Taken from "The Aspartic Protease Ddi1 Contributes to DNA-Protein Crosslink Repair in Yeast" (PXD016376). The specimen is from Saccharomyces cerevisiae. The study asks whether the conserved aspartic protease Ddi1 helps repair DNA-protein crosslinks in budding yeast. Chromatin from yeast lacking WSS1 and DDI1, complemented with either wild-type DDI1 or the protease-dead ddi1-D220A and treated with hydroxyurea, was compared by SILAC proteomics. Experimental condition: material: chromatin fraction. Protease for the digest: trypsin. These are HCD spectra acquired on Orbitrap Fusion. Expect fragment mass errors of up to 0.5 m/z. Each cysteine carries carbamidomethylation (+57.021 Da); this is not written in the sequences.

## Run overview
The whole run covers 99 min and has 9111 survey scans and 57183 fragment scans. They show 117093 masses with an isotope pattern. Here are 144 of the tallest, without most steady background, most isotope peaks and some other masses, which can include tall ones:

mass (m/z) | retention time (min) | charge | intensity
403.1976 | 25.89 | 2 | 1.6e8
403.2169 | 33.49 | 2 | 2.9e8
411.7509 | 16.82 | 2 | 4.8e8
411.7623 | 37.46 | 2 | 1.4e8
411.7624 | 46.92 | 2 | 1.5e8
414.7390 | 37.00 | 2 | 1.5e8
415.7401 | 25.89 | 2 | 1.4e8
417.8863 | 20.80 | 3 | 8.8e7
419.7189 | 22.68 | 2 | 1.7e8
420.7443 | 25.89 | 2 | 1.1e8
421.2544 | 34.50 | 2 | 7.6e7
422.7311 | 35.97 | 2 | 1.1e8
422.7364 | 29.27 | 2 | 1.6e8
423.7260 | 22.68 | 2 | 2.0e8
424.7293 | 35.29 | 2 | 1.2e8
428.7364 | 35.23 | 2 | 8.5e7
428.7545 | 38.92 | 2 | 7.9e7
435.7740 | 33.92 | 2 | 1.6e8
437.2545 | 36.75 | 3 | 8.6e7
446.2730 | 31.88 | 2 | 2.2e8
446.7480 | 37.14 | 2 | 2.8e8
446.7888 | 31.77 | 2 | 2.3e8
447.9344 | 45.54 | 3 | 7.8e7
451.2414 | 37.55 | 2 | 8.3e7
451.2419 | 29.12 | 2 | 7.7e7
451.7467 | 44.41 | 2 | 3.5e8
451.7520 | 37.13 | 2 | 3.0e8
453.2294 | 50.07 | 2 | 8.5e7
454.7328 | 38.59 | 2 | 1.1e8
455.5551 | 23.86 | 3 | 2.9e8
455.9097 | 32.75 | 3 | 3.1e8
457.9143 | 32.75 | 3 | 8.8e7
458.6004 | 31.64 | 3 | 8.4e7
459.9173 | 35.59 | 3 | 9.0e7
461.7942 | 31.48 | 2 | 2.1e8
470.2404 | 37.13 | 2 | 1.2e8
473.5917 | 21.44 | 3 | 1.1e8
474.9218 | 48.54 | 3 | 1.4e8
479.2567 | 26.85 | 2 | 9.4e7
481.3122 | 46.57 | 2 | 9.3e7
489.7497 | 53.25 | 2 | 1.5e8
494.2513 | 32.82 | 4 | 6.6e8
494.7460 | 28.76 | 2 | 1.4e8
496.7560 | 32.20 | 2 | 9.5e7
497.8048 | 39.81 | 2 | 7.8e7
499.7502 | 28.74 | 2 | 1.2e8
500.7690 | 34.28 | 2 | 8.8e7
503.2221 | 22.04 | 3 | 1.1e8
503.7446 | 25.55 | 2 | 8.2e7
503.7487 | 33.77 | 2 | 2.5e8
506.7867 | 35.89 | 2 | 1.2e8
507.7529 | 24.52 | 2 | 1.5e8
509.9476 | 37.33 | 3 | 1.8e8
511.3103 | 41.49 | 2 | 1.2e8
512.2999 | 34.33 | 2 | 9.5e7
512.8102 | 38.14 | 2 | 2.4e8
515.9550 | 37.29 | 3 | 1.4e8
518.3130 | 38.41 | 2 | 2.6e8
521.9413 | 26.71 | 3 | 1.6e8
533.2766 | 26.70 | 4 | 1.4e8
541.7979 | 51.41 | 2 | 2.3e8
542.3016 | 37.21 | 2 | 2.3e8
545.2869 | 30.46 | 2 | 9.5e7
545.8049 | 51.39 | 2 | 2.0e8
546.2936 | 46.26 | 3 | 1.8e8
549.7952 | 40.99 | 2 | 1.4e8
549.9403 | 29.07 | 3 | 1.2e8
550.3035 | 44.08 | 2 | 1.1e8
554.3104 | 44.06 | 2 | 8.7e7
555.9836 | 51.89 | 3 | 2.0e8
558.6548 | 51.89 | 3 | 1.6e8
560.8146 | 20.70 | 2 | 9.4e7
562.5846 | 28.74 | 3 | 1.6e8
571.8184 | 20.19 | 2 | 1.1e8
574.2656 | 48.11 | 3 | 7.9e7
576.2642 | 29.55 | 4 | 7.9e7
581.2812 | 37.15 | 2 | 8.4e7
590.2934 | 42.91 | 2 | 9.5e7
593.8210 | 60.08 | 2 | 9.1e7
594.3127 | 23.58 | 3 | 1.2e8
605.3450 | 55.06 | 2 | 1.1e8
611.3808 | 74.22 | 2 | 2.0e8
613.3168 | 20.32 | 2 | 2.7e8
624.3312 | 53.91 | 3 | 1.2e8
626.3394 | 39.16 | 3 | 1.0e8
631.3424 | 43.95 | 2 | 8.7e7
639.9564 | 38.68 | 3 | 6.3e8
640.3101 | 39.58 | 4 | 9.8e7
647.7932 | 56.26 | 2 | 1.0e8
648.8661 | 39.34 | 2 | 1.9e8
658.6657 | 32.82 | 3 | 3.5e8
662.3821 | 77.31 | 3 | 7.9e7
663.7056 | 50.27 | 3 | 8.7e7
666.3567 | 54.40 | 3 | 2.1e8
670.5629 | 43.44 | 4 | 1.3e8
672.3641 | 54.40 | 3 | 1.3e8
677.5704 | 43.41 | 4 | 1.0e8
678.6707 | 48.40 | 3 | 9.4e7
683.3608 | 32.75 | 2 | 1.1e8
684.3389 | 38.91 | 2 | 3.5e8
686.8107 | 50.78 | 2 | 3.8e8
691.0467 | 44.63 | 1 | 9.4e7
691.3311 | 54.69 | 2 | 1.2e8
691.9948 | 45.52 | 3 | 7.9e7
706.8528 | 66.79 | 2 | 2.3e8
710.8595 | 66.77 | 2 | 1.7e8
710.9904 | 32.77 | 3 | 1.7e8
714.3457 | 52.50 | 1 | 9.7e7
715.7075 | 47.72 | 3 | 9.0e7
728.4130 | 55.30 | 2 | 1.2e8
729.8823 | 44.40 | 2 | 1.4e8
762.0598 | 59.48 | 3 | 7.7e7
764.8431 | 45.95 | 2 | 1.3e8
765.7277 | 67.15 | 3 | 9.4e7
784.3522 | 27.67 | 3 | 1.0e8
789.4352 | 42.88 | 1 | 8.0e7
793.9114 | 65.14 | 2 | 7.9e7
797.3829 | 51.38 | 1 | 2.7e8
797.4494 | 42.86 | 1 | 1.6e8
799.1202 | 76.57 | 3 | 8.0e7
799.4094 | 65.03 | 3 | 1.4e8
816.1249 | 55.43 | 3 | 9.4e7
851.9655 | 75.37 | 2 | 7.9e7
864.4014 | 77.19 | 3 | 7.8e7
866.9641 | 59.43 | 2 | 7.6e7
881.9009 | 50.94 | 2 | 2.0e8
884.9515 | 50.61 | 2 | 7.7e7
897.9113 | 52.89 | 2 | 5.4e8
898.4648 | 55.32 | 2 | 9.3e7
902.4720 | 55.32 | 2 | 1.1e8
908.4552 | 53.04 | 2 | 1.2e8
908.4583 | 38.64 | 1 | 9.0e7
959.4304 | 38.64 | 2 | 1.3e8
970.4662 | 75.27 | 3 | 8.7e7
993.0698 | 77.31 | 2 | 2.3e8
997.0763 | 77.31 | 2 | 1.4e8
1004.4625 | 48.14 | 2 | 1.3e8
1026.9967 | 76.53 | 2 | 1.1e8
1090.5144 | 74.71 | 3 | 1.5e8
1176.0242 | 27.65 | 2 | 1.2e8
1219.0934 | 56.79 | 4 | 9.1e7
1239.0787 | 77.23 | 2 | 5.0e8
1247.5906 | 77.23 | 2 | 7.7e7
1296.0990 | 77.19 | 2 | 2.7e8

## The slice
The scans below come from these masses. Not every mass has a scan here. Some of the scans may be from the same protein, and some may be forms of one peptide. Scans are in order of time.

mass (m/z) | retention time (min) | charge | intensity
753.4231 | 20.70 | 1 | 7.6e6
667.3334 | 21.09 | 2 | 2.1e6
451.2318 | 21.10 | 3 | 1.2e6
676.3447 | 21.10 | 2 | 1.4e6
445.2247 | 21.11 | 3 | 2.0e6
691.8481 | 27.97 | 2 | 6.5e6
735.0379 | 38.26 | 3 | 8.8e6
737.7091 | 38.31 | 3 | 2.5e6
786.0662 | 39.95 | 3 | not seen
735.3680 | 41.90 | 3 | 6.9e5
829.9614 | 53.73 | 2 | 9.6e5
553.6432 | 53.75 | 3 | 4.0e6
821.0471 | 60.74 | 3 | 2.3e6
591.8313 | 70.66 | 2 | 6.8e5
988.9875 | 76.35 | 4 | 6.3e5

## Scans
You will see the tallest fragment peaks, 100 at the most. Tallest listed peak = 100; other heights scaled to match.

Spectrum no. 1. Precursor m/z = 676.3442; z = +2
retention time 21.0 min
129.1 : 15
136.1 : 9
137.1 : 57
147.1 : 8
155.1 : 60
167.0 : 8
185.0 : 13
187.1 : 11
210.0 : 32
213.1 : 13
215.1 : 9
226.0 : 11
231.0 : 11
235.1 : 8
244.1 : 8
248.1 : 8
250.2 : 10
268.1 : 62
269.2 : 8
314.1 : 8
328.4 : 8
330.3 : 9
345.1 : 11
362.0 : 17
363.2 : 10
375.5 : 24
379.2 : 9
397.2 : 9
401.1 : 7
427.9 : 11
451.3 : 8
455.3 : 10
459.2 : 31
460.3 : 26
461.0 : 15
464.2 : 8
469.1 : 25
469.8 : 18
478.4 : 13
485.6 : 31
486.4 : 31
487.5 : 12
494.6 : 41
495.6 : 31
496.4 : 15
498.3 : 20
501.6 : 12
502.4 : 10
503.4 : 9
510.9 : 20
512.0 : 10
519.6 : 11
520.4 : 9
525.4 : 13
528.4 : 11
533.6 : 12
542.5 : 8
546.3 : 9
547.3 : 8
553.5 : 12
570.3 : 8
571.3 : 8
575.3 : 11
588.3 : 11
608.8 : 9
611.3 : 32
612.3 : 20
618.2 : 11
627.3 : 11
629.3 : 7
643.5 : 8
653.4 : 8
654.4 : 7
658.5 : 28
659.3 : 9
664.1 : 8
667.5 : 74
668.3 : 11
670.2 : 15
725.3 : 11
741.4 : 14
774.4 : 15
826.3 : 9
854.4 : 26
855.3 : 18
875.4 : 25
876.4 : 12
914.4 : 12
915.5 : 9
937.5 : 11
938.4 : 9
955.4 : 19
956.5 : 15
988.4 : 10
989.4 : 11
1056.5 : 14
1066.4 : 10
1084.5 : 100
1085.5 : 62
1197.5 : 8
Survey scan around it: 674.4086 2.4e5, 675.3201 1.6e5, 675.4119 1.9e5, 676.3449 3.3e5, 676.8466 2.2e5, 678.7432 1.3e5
Matched peaks: {"155.1": "y1", "268.1": "y2", "397.2": "y3", "498.3": "y4", "627.3": "y5", "314.1": "y5++", "741.4": "y6", "611.3": "b5", "725.3": "b6", "854.4": "b7", "955.4": "b8", "1084.5": "b9", "1197.5": "b10", "137.1": "y1-H2O", "250.2": "y2-H2O", "379.2": "y3-H2O", "937.5": "b8-H2O", "1066.4": "b9-H2O", "667.5": "precursor-H2O++", "855.3": "b7 M+1", "1085.5": "b9 M+1"}
Proposed sequence: R[Label:13C(6)15N(4)]SLEDNETEIK[Label:13C(6)15N(2)], firm
Source protein: Transposon Ty1-DR6 Gag-Pol polyprotein (TY1B-DR6, P0C2I3) (or a close relative)

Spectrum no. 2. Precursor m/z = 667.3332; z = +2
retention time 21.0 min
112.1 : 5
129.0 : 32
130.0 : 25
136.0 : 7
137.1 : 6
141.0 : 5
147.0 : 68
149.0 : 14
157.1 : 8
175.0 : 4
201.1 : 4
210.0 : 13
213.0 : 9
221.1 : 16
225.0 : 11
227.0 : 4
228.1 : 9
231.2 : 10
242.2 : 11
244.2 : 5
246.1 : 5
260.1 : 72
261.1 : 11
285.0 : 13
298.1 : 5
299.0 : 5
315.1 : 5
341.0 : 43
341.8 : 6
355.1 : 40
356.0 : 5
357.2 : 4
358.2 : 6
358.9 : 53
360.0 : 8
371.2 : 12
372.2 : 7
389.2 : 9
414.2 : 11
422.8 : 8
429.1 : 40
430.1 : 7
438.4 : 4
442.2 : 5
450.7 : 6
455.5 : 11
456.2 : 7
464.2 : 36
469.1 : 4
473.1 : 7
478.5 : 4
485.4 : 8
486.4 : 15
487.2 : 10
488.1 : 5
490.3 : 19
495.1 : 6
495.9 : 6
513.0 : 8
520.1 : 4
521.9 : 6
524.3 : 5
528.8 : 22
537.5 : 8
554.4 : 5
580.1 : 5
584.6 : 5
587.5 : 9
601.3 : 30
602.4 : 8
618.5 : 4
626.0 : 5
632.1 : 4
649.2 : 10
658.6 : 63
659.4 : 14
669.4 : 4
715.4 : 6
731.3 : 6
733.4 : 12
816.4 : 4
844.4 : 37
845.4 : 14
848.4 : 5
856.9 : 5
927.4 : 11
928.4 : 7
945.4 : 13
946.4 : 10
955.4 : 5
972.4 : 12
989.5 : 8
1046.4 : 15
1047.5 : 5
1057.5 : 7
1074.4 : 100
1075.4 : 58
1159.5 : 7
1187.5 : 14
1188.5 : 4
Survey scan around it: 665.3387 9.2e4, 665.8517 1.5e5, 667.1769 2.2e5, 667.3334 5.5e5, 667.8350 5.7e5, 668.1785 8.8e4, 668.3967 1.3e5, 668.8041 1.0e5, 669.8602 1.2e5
Matched peaks: {"147.0": "y1", "260.1": "y2", "389.2": "y3", "490.3": "y4", "733.4": "y6", "848.4": "y7", "244.2": "b2", "486.4": "b4", "601.3": "b5", "844.4": "b7", "422.8": "b7++", "945.4": "b8", "1074.4": "b9", "1187.5": "b10", "242.2": "y2-H2O", "371.2": "y3-H2O", "227.0": "b2-NH3", "469.1": "b4-NH3", "927.4": "b8-H2O", "1057.5": "b9-NH3", "129.0": "a1 or y1-H2O", "658.6": "precursor-H2O++", "602.4": "b5 M+1", "845.4": "b7 M+1", "1075.4": "b9 M+1", "1188.5": "b10 M+1"}
Proposed sequence: RSLEDNETEIK, firm
Source protein: Transposon Ty1-DR6 Gag-Pol polyprotein (TY1B-DR6, P0C2I3) (or a close relative)

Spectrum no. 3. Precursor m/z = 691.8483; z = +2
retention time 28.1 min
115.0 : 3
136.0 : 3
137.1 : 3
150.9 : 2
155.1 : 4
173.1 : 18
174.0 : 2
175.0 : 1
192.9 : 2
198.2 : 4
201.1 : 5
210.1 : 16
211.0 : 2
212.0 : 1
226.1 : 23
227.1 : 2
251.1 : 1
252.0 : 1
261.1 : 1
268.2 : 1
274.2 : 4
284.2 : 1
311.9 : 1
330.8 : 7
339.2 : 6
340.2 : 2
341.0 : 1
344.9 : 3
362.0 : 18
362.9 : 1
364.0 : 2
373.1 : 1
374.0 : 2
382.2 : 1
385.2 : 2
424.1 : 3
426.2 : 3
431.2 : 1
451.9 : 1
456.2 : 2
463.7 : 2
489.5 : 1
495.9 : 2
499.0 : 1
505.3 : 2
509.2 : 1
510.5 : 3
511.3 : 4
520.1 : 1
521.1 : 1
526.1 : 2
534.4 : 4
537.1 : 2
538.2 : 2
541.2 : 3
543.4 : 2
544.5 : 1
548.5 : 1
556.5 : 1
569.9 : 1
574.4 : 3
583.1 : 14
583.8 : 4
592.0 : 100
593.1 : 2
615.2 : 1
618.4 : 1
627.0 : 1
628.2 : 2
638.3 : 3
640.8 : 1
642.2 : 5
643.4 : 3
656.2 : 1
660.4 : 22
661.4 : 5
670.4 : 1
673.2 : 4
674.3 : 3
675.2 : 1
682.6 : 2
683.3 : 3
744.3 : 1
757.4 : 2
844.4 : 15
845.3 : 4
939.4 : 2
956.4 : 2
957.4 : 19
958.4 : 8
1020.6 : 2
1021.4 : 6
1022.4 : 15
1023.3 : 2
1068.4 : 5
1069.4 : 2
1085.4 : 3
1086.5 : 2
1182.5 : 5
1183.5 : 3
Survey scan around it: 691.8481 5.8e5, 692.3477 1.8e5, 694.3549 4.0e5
Matched peaks: {"155.1": "y1", "642.2": "y5", "757.4": "y6", "844.4": "y7", "957.4": "y8", "1085.4": "y9", "1182.5": "y10", "592.0": "y10++", "201.1": "b2", "426.2": "b4", "137.1": "y1-H2O", "1068.4": "y9-NH3", "583.1": "y10-H2O++", "173.1": "a2", "511.3": "a5", "643.4": "y5 M+1", "845.3": "y7 M+1", "958.4": "y8 M+1", "1069.4": "y9-NH3 M+1", "1086.5": "y9 M+1", "1183.5": "y10 M+1"}
Proposed sequence: TVPQISDQETEK[Label:13C(6)15N(2)], firm
Source protein: Transposon Ty1-DR6 Gag-Pol polyprotein (TY1B-DR6, P0C2I3) (or a close relative)

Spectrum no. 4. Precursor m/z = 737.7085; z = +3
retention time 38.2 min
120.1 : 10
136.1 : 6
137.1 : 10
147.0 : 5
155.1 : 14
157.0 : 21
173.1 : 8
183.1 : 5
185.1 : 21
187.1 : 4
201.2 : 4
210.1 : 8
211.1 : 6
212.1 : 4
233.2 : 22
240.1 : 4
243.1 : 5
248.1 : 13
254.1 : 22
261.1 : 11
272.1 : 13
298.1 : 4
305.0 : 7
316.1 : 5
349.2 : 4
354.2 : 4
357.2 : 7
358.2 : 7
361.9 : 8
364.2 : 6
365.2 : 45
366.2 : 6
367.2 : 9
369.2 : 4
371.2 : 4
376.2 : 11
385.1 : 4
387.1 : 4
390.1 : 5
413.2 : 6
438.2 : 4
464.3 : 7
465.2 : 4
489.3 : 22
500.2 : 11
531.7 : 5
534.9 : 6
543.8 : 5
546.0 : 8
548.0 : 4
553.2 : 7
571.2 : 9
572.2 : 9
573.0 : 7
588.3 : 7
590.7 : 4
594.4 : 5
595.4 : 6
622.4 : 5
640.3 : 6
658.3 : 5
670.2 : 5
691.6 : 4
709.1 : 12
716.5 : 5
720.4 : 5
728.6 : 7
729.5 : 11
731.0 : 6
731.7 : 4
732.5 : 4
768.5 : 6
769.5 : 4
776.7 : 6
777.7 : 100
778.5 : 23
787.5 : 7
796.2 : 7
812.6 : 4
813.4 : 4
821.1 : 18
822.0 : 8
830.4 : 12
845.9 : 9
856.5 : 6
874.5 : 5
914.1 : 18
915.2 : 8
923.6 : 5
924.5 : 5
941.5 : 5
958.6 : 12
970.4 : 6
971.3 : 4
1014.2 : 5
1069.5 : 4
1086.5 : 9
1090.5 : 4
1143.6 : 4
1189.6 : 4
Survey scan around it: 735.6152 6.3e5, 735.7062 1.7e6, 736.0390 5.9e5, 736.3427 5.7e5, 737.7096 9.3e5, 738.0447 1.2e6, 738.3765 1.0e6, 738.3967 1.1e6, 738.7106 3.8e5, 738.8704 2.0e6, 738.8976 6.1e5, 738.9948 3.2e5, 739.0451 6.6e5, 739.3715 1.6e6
Matched peaks: {"155.1": "y1", "365.2": "y3", "464.3": "y4", "233.2": "y4++", "777.7": "y14++", "821.1": "y15++", "856.5": "y16++", "914.1": "y17++", "709.1": "y20+++", "185.1": "b2", "272.1": "b3", "385.1": "b4", "500.2": "b5", "571.2": "b6", "658.3": "b7", "874.5": "b17++", "137.1": "y1-H2O", "254.1": "b3-H2O", "367.2": "b4-H2O", "553.2": "b6-H2O", "157.0": "a2", "366.2": "y3 M+1"}
Proposed sequence: SPSIDASPPENNSSHNIVPIK[Label:13C(6)15N(2)], firm
Source protein: Transposon Ty1-DR6 Gag-Pol polyprotein (TY1B-DR6, P0C2I3) (or a close relative)

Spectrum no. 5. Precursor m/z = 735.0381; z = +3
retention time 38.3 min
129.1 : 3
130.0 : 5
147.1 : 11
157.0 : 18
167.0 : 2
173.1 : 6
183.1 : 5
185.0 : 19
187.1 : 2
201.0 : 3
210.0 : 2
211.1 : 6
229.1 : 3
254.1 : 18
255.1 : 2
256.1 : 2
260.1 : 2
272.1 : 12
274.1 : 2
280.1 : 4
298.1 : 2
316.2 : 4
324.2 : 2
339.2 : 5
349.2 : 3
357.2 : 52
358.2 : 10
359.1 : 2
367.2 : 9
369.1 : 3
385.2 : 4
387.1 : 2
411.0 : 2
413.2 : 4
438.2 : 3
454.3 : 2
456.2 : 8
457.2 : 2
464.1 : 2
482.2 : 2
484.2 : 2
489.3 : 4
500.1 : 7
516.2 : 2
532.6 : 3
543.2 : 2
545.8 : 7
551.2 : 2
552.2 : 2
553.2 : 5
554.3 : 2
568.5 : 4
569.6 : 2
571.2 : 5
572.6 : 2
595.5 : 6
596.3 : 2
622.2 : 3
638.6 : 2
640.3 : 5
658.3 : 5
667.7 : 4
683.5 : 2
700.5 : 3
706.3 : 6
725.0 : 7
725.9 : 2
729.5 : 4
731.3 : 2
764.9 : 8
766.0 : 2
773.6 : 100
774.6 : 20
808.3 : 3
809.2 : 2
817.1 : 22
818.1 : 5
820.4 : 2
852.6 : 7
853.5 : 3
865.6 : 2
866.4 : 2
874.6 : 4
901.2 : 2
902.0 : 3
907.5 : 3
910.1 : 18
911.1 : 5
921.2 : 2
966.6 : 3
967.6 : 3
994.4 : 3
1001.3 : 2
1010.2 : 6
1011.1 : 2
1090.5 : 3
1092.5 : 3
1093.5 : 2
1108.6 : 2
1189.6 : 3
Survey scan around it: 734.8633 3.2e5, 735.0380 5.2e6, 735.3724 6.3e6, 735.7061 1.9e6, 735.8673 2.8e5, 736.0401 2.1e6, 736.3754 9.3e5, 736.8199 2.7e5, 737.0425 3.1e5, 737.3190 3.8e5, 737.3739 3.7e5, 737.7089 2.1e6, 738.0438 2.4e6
Relative to scan 4, this peptide measures about 8.01 Da lighter. Shared peaks include scan 4's b2, b3, b4, b5, b6 and b7. Moved by the same mass, divided by the ion's charge: scan 4's y1 to 147.1, y3 to 357.2, y4 to 456.2, y14++ to 773.6, y15++ to 817.1.
Matched peaks: {"147.1": "y1", "260.1": "y2", "357.2": "y3", "456.2": "y4", "907.5": "y8", "994.4": "y9", "773.6": "y14++", "817.1": "y15++", "910.1": "y17++", "966.6": "y18++", "185.0": "b2", "272.1": "b3", "385.2": "b4", "500.1": "b5", "571.2": "b6", "658.3": "b7", "130.0": "y1-NH3", "339.2": "y3-H2O", "438.2": "y4-H2O", "167.0": "b2-H2O", "254.1": "b3-H2O", "367.2": "b4-H2O", "553.2": "b6-H2O", "157.0": "a2", "358.2": "y3 M+1", "457.2": "y4 M+1", "554.3": "b6-H2O M+1"}
Proposed sequence: SPSIDASPPENNSSHNIVPIK, firm
Source protein: Transposon Ty1-DR6 Gag-Pol polyprotein (TY1B-DR6, P0C2I3) (or a close relative)

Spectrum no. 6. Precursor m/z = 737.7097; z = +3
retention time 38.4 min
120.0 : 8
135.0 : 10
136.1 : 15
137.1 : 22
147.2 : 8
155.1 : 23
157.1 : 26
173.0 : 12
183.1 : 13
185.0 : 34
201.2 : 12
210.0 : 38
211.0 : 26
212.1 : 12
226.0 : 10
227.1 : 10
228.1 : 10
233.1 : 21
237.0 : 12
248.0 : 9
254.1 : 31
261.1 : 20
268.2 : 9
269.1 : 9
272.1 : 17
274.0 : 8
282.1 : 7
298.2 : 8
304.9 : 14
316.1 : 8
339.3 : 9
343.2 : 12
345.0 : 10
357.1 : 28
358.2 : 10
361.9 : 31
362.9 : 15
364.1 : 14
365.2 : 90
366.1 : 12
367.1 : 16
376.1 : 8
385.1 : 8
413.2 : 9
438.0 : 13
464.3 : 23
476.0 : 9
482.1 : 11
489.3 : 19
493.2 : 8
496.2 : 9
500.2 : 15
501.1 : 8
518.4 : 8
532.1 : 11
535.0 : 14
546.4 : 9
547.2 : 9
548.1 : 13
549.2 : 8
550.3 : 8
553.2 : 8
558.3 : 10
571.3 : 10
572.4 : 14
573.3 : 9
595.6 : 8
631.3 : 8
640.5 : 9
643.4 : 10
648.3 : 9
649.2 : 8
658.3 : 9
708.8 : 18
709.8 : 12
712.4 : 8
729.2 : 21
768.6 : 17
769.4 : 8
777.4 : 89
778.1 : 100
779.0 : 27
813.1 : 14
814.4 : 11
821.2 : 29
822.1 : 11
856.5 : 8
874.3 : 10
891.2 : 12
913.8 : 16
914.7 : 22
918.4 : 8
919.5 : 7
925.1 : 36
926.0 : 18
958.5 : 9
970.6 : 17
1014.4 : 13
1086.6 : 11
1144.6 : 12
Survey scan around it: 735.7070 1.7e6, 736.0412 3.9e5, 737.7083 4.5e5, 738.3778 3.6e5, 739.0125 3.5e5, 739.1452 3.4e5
Same precursor as scan 4 and at about the same time. The peaks in common include that scan's b6, b7, y1, y3, y4, y14++, y15++ and y16++.
Matched peaks: {"155.1": "y1", "268.2": "y2", "365.2": "y3", "464.3": "y4", "777.4": "y14++", "821.2": "y15++", "856.5": "y16++", "970.6": "y18++", "185.0": "b2", "272.1": "b3", "385.1": "b4", "500.2": "b5", "571.3": "b6", "658.3": "b7", "137.1": "y1-H2O", "254.1": "b3-H2O", "553.2": "b6-H2O", "157.1": "a2", "366.1": "y3 M+1"}
Proposed sequence: SPSIDASPPENNSSHNIVPIK[Label:13C(6)15N(2)], firm
Source protein: Transposon Ty1-DR6 Gag-Pol polyprotein (TY1B-DR6, P0C2I3) (or a close relative)

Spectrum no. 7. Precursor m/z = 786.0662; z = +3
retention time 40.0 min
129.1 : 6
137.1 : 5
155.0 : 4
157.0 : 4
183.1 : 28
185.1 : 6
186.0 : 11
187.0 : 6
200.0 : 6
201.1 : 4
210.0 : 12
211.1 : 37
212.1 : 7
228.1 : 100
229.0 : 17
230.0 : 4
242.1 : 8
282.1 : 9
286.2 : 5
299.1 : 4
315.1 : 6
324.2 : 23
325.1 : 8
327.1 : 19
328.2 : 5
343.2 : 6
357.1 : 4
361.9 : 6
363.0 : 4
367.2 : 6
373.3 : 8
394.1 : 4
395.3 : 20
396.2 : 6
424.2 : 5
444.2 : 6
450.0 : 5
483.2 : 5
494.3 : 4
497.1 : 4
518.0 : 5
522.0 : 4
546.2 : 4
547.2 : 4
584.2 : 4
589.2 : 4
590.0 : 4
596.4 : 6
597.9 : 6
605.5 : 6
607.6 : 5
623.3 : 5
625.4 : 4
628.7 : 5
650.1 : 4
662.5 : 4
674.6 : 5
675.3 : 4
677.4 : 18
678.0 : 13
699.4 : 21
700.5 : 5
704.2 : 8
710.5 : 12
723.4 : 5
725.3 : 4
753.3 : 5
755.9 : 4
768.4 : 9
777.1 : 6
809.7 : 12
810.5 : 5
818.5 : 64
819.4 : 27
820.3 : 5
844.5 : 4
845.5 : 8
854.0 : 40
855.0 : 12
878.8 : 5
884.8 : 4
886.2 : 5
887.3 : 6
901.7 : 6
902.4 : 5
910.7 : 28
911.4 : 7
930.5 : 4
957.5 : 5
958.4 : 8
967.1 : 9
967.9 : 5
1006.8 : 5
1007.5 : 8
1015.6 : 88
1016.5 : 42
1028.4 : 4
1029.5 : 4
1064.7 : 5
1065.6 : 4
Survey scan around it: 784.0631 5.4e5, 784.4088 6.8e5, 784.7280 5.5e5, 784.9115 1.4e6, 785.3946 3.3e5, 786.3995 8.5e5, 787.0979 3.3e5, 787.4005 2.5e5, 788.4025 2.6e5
Matched peaks: {"155.0": "y1", "242.1": "y2", "753.3": "y7", "704.2": "y13++", "854.0": "y16++", "967.1": "y18++", "1015.6": "y19++", "677.4": "y19+++", "710.5": "y20+++", "228.1": "b2", "327.1": "b3", "424.2": "b4", "210.0": "b2-H2O", "211.1": "b2-NH3", "818.5": "b8 or y15++", "910.7": "y17++ or b17++"}
Proposed sequence: LNVPLLAPMSQSNTHESSHASK[Label:13C(6)15N(2)], firm
Source protein: Transposon Ty1-DR6 Gag-Pol polyprotein (TY1B-DR6, P0C2I3) (or a close relative)

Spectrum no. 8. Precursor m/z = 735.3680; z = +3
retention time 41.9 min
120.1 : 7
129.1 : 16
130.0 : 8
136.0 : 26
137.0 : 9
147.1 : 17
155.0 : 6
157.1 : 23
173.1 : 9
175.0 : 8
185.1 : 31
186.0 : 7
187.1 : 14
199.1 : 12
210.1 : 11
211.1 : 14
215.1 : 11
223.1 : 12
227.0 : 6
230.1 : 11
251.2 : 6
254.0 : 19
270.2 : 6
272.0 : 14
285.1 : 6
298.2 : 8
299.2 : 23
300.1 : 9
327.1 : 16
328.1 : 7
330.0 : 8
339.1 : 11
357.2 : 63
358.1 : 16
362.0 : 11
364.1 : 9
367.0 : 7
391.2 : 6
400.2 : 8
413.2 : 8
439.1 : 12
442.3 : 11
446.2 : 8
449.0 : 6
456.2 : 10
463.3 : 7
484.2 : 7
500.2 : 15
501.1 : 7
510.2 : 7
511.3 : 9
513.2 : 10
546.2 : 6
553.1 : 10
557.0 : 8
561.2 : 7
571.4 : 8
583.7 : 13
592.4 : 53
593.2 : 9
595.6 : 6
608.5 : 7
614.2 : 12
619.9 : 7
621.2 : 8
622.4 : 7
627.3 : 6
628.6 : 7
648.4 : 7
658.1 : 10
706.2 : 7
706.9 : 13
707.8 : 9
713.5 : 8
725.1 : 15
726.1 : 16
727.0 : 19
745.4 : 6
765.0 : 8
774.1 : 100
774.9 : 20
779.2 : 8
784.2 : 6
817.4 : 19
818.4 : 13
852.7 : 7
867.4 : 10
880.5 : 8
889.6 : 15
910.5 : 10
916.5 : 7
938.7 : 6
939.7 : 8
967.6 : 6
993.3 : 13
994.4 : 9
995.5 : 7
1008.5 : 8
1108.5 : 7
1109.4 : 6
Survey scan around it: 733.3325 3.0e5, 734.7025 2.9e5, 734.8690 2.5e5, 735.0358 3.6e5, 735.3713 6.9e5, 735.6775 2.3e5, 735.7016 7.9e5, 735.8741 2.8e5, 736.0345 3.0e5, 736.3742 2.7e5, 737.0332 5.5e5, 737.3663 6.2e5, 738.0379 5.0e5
Matched peaks: {"147.1": "y1", "357.2": "y3", "456.2": "y4", "774.1": "y14++", "817.4": "y15++", "910.5": "y17++", "185.1": "b2", "272.0": "b3", "500.2": "b5", "571.4": "b6", "129.1": "y1-H2O", "889.6": "y8-H2O", "157.1": "a2", "358.1": "y3 M+1"}
Proposed sequence: SPSIDASPPEN[Deamidated]NSSHNIVPIK, speculative; SPSIDASPPENNSSHN[Deamidated]IVPIK, speculative; SPSIDASPPENN[Deamidated]SSHNIVPIK, speculative
The site of the modification is ambiguous.
Source protein: Transposon Ty1-DR6 Gag-Pol polyprotein (TY1B-DR6, P0C2I3) (or a close relative)

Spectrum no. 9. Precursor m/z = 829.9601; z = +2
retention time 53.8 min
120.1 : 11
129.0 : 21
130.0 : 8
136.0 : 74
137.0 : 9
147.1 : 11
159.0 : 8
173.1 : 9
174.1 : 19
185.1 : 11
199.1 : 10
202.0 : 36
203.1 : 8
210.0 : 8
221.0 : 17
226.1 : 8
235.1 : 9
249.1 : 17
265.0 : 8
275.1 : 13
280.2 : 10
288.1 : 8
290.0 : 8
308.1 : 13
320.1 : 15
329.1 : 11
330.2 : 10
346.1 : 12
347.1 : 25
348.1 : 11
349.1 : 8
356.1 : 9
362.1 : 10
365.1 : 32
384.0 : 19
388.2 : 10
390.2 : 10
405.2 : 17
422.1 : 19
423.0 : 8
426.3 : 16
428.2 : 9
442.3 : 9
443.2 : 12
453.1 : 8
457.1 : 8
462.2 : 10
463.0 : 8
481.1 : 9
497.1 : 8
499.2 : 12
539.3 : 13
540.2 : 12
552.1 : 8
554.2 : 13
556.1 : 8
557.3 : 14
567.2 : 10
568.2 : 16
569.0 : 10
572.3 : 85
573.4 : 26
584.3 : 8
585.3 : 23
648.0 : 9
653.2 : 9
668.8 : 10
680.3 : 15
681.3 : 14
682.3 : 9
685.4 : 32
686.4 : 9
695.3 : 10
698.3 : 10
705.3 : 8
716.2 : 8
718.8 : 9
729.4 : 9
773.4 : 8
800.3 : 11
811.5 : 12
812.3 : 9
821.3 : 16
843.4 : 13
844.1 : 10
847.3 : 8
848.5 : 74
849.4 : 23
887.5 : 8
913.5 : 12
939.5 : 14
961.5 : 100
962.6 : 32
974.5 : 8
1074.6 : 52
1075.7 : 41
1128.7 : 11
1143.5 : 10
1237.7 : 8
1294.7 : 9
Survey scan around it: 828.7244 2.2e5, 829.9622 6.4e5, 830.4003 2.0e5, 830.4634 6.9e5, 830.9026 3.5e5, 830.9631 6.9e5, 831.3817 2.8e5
Matched peaks: {"147.1": "y1", "275.1": "y2", "388.2": "y3", "572.3": "y5", "685.4": "y6", "848.5": "y7", "961.5": "y8", "1074.6": "y9", "1237.7": "y10", "1294.7": "y11", "648.0": "y11++", "729.4": "y12++", "202.0": "b2", "365.1": "b3", "422.1": "b4", "585.3": "b5", "698.3": "b6", "974.5": "b8", "129.0": "y1-H2O", "185.1": "b2-NH3", "347.1": "b3-H2O", "405.2": "b4-NH3", "567.2": "b5-H2O", "568.2": "b5-NH3", "680.3": "b6-H2O", "174.1": "a2", "557.3": "a5", "136.0": "imm Y", "423.0": "b4 M+1", "573.4": "y5 M+1", "686.4": "y6 M+1", "849.4": "y7 M+1", "962.6": "y8 M+1", "1075.7": "y9 M+1"}
Proposed sequence: NSYGYIIYLPSLKK, firm
Source protein: Transposon Ty1-DR6 Gag-Pol polyprotein (TY1B-DR6, P0C2I3) (or a close relative)

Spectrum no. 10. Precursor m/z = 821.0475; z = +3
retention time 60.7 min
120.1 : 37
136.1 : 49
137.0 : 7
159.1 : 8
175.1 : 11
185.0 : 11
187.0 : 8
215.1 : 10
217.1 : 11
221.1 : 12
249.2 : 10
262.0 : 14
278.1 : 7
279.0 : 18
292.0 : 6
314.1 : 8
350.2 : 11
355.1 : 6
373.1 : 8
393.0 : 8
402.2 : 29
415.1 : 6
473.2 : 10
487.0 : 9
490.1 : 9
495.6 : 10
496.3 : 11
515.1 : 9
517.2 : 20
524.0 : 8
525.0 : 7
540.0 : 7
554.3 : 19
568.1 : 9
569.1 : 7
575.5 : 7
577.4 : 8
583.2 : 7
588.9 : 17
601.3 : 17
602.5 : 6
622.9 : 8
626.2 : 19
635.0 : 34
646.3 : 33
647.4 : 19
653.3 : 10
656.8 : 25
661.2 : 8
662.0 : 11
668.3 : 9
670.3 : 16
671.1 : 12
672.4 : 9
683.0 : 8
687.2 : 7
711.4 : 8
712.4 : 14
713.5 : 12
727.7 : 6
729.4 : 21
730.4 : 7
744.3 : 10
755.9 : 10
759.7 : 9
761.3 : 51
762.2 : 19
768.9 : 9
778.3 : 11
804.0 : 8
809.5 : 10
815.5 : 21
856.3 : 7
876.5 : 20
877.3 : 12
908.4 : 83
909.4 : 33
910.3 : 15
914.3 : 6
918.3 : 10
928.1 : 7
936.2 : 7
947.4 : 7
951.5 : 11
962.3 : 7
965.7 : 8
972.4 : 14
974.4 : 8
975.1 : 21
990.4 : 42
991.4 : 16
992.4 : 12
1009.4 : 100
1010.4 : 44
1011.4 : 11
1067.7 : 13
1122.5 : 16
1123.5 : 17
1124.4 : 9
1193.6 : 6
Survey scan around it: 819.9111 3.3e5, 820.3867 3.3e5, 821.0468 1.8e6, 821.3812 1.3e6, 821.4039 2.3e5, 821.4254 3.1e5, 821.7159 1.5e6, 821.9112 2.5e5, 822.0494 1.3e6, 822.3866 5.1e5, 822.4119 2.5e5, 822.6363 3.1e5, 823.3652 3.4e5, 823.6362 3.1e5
Matched peaks: {"175.1": "y1", "402.2": "y3", "517.2": "y4", "646.3": "y5", "761.3": "y6", "908.4": "y7", "1009.4": "y8", "1122.5": "y9", "1193.6": "y10", "1123.5": "y18++", "217.1": "b2", "373.1": "b3", "187.0": "b3++", "601.3": "b5", "729.4": "b6", "876.5": "b7", "990.4": "b8", "577.4": "b9++", "635.0": "b10++", "670.3": "b11++", "744.3": "y6-NH3", "355.1": "b3-H2O", "583.2": "b5-H2O", "711.4": "b6-H2O", "972.4": "b8-H2O", "661.2": "b11-H2O++", "120.1": "imm F", "136.1": "imm Y", "602.5": "b5 M+1", "730.4": "b6 M+1", "762.2": "y6 M+1", "877.3": "b7 M+1", "909.4": "y7 M+1", "1010.4": "y8 M+1"}
Proposed sequence: ESRLDQFNYDALTFDEDLNR, firm
Source protein: Transposon Ty1-DR6 Gag-Pol polyprotein (TY1B-DR6, P0C2I3) (or a close relative)

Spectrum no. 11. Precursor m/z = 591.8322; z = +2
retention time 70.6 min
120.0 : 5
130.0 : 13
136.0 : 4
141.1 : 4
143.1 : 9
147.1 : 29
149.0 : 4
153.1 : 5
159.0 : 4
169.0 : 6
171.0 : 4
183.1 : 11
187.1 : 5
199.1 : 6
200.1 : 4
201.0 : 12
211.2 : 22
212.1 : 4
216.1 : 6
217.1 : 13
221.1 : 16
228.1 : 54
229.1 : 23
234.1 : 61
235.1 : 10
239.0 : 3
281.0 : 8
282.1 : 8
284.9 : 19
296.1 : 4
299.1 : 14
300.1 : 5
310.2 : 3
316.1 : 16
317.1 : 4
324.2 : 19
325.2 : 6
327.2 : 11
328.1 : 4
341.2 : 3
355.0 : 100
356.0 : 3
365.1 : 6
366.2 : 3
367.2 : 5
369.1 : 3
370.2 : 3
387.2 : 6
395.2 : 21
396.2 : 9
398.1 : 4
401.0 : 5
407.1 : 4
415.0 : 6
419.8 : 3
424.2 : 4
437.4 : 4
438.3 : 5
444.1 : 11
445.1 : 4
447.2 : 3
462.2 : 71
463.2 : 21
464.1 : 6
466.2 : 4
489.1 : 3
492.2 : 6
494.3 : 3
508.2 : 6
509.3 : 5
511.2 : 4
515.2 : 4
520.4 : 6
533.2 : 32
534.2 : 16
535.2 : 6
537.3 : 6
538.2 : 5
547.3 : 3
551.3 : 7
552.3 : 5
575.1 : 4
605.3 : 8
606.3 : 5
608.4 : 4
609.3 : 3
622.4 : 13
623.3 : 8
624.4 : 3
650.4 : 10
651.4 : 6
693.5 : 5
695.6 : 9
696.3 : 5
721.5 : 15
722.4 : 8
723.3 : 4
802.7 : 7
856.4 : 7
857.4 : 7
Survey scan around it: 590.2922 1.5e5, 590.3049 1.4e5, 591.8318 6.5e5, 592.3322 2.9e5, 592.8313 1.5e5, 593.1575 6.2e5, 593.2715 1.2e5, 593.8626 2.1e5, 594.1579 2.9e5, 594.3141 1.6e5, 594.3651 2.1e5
Relative to scan 7, this peptide measures about 1173.53 Da lighter. The peaks in common include that scan's b2, b3 and b4.
Matched peaks: {"147.1": "y1", "234.1": "y2", "365.1": "y3", "462.2": "y4", "533.2": "y5", "856.4": "y8", "228.1": "b2", "327.2": "b3", "424.2": "b4", "537.3": "b5", "650.4": "b6", "721.5": "b7", "130.0": "y1-NH3", "216.1": "y2-H2O", "217.1": "y2-NH3", "444.1": "y4-H2O", "515.2": "y5-H2O", "211.2": "b2-NH3", "310.2": "b3-NH3", "407.1": "b4-NH3", "299.1": "a3", "622.4": "a6", "463.2": "y4 M+1", "722.4": "b7 M+1"}
Proposed sequence: LNVPLLAPMSQ, firm
Source protein: Transposon Ty1-DR6 Gag-Pol polyprotein (TY1B-DR6, P0C2I3) (or a close relative)

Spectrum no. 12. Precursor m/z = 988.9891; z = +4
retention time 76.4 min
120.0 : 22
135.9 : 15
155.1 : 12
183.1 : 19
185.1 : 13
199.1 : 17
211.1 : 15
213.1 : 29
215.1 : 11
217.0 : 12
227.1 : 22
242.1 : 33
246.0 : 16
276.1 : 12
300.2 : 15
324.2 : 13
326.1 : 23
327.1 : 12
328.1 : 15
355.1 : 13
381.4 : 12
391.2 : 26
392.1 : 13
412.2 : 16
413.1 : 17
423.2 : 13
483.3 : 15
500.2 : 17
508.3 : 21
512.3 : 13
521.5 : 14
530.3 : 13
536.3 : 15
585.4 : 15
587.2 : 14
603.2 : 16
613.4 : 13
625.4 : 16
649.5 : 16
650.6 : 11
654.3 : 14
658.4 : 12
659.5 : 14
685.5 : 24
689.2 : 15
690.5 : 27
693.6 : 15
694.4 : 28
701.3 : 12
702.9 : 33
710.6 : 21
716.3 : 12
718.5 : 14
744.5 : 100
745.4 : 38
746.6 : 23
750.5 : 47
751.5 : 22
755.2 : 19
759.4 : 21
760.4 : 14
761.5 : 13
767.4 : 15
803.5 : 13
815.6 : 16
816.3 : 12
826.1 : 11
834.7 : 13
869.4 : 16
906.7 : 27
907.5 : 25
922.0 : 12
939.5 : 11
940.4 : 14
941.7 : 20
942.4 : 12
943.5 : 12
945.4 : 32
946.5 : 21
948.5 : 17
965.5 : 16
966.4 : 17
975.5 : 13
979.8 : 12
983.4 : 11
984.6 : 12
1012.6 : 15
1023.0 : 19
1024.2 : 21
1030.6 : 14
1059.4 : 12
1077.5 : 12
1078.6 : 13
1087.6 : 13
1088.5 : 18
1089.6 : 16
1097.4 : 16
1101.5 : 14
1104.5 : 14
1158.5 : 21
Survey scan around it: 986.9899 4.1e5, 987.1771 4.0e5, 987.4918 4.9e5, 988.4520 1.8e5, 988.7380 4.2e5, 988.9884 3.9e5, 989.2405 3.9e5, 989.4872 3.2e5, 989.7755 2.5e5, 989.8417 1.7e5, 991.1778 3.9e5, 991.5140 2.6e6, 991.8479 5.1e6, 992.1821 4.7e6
Matched peaks: {"391.2": "y3", "603.2": "y5", "750.5": "y6", "1077.5": "y9", "744.5": "y13++", "199.1": "b2", "300.2": "b3", "500.2": "b5", "587.2": "b6", "716.3": "b7", "702.9": "b13++", "965.5": "b18++", "940.4": "b9-H2O", "120.0": "imm F", "751.5": "y6 M+1"}
Proposed sequence: TPTTVSEQNTEESIIADLPLPDLPPESPTEFPDPFK as its M+1 isotope, good
Source protein: Transposon Ty1-DR6 Gag-Pol polyprotein (TY1B-DR6, P0C2I3) (or a close relative)

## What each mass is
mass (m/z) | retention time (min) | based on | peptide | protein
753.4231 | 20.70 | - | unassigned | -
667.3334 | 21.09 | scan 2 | RSLEDNETEIK | TY1B-DR6 (or a close relative)
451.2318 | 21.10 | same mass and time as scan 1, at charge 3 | R[Label:13C(6)15N(4)]SLEDNETEIK[Label:13C(6)15N(2)] | TY1B-DR6 (or a close relative)
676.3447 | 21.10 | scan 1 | R[Label:13C(6)15N(4)]SLEDNETEIK[Label:13C(6)15N(2)] | TY1B-DR6 (or a close relative)
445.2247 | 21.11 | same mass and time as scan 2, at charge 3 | RSLEDNETEIK | TY1B-DR6 (or a close relative)
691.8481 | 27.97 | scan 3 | TVPQISDQETEK[Label:13C(6)15N(2)] | TY1B-DR6 (or a close relative)
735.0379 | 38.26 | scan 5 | SPSIDASPPENNSSHNIVPIK | TY1B-DR6 (or a close relative)
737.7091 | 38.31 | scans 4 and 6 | SPSIDASPPENNSSHNIVPIK[Label:13C(6)15N(2)] | TY1B-DR6 (or a close relative)
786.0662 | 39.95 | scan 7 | LNVPLLAPMSQSNTHESSHASK[Label:13C(6)15N(2)] | TY1B-DR6 (or a close relative)
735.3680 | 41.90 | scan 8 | SPSIDASPPEN[Deamidated]NSSHNIVPIK (site uncertain) | TY1B-DR6 (or a close relative)
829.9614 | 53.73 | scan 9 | NSYGYIIYLPSLKK | TY1B-DR6 (or a close relative)
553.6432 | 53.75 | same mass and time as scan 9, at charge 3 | NSYGYIIYLPSLKK | TY1B-DR6 (or a close relative)
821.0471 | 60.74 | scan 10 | ESRLDQFNYDALTFDEDLNR | TY1B-DR6 (or a close relative)
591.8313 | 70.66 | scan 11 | LNVPLLAPMSQ | TY1B-DR6 (or a close relative)
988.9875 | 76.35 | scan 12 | TPTTVSEQNTEESIIADLPLPDLPPESPTEFPDPFK as its M+1 isotope | TY1B-DR6 (or a close relative)

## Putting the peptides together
- Scans 1, 2, 3, 4, 5, 6, 7, 8, 9, 10, 11 and 12: 8 peptides of Transposon Ty1-DR6 Gag-Pol polyprotein (TY1B-DR6, P0C2I3). These scans cover residues 866-879, 893-912, 1023-1044, 1076-1087, 1093-1149 and 1180-1190 of its 1755 residues. Each could also come from a close relative.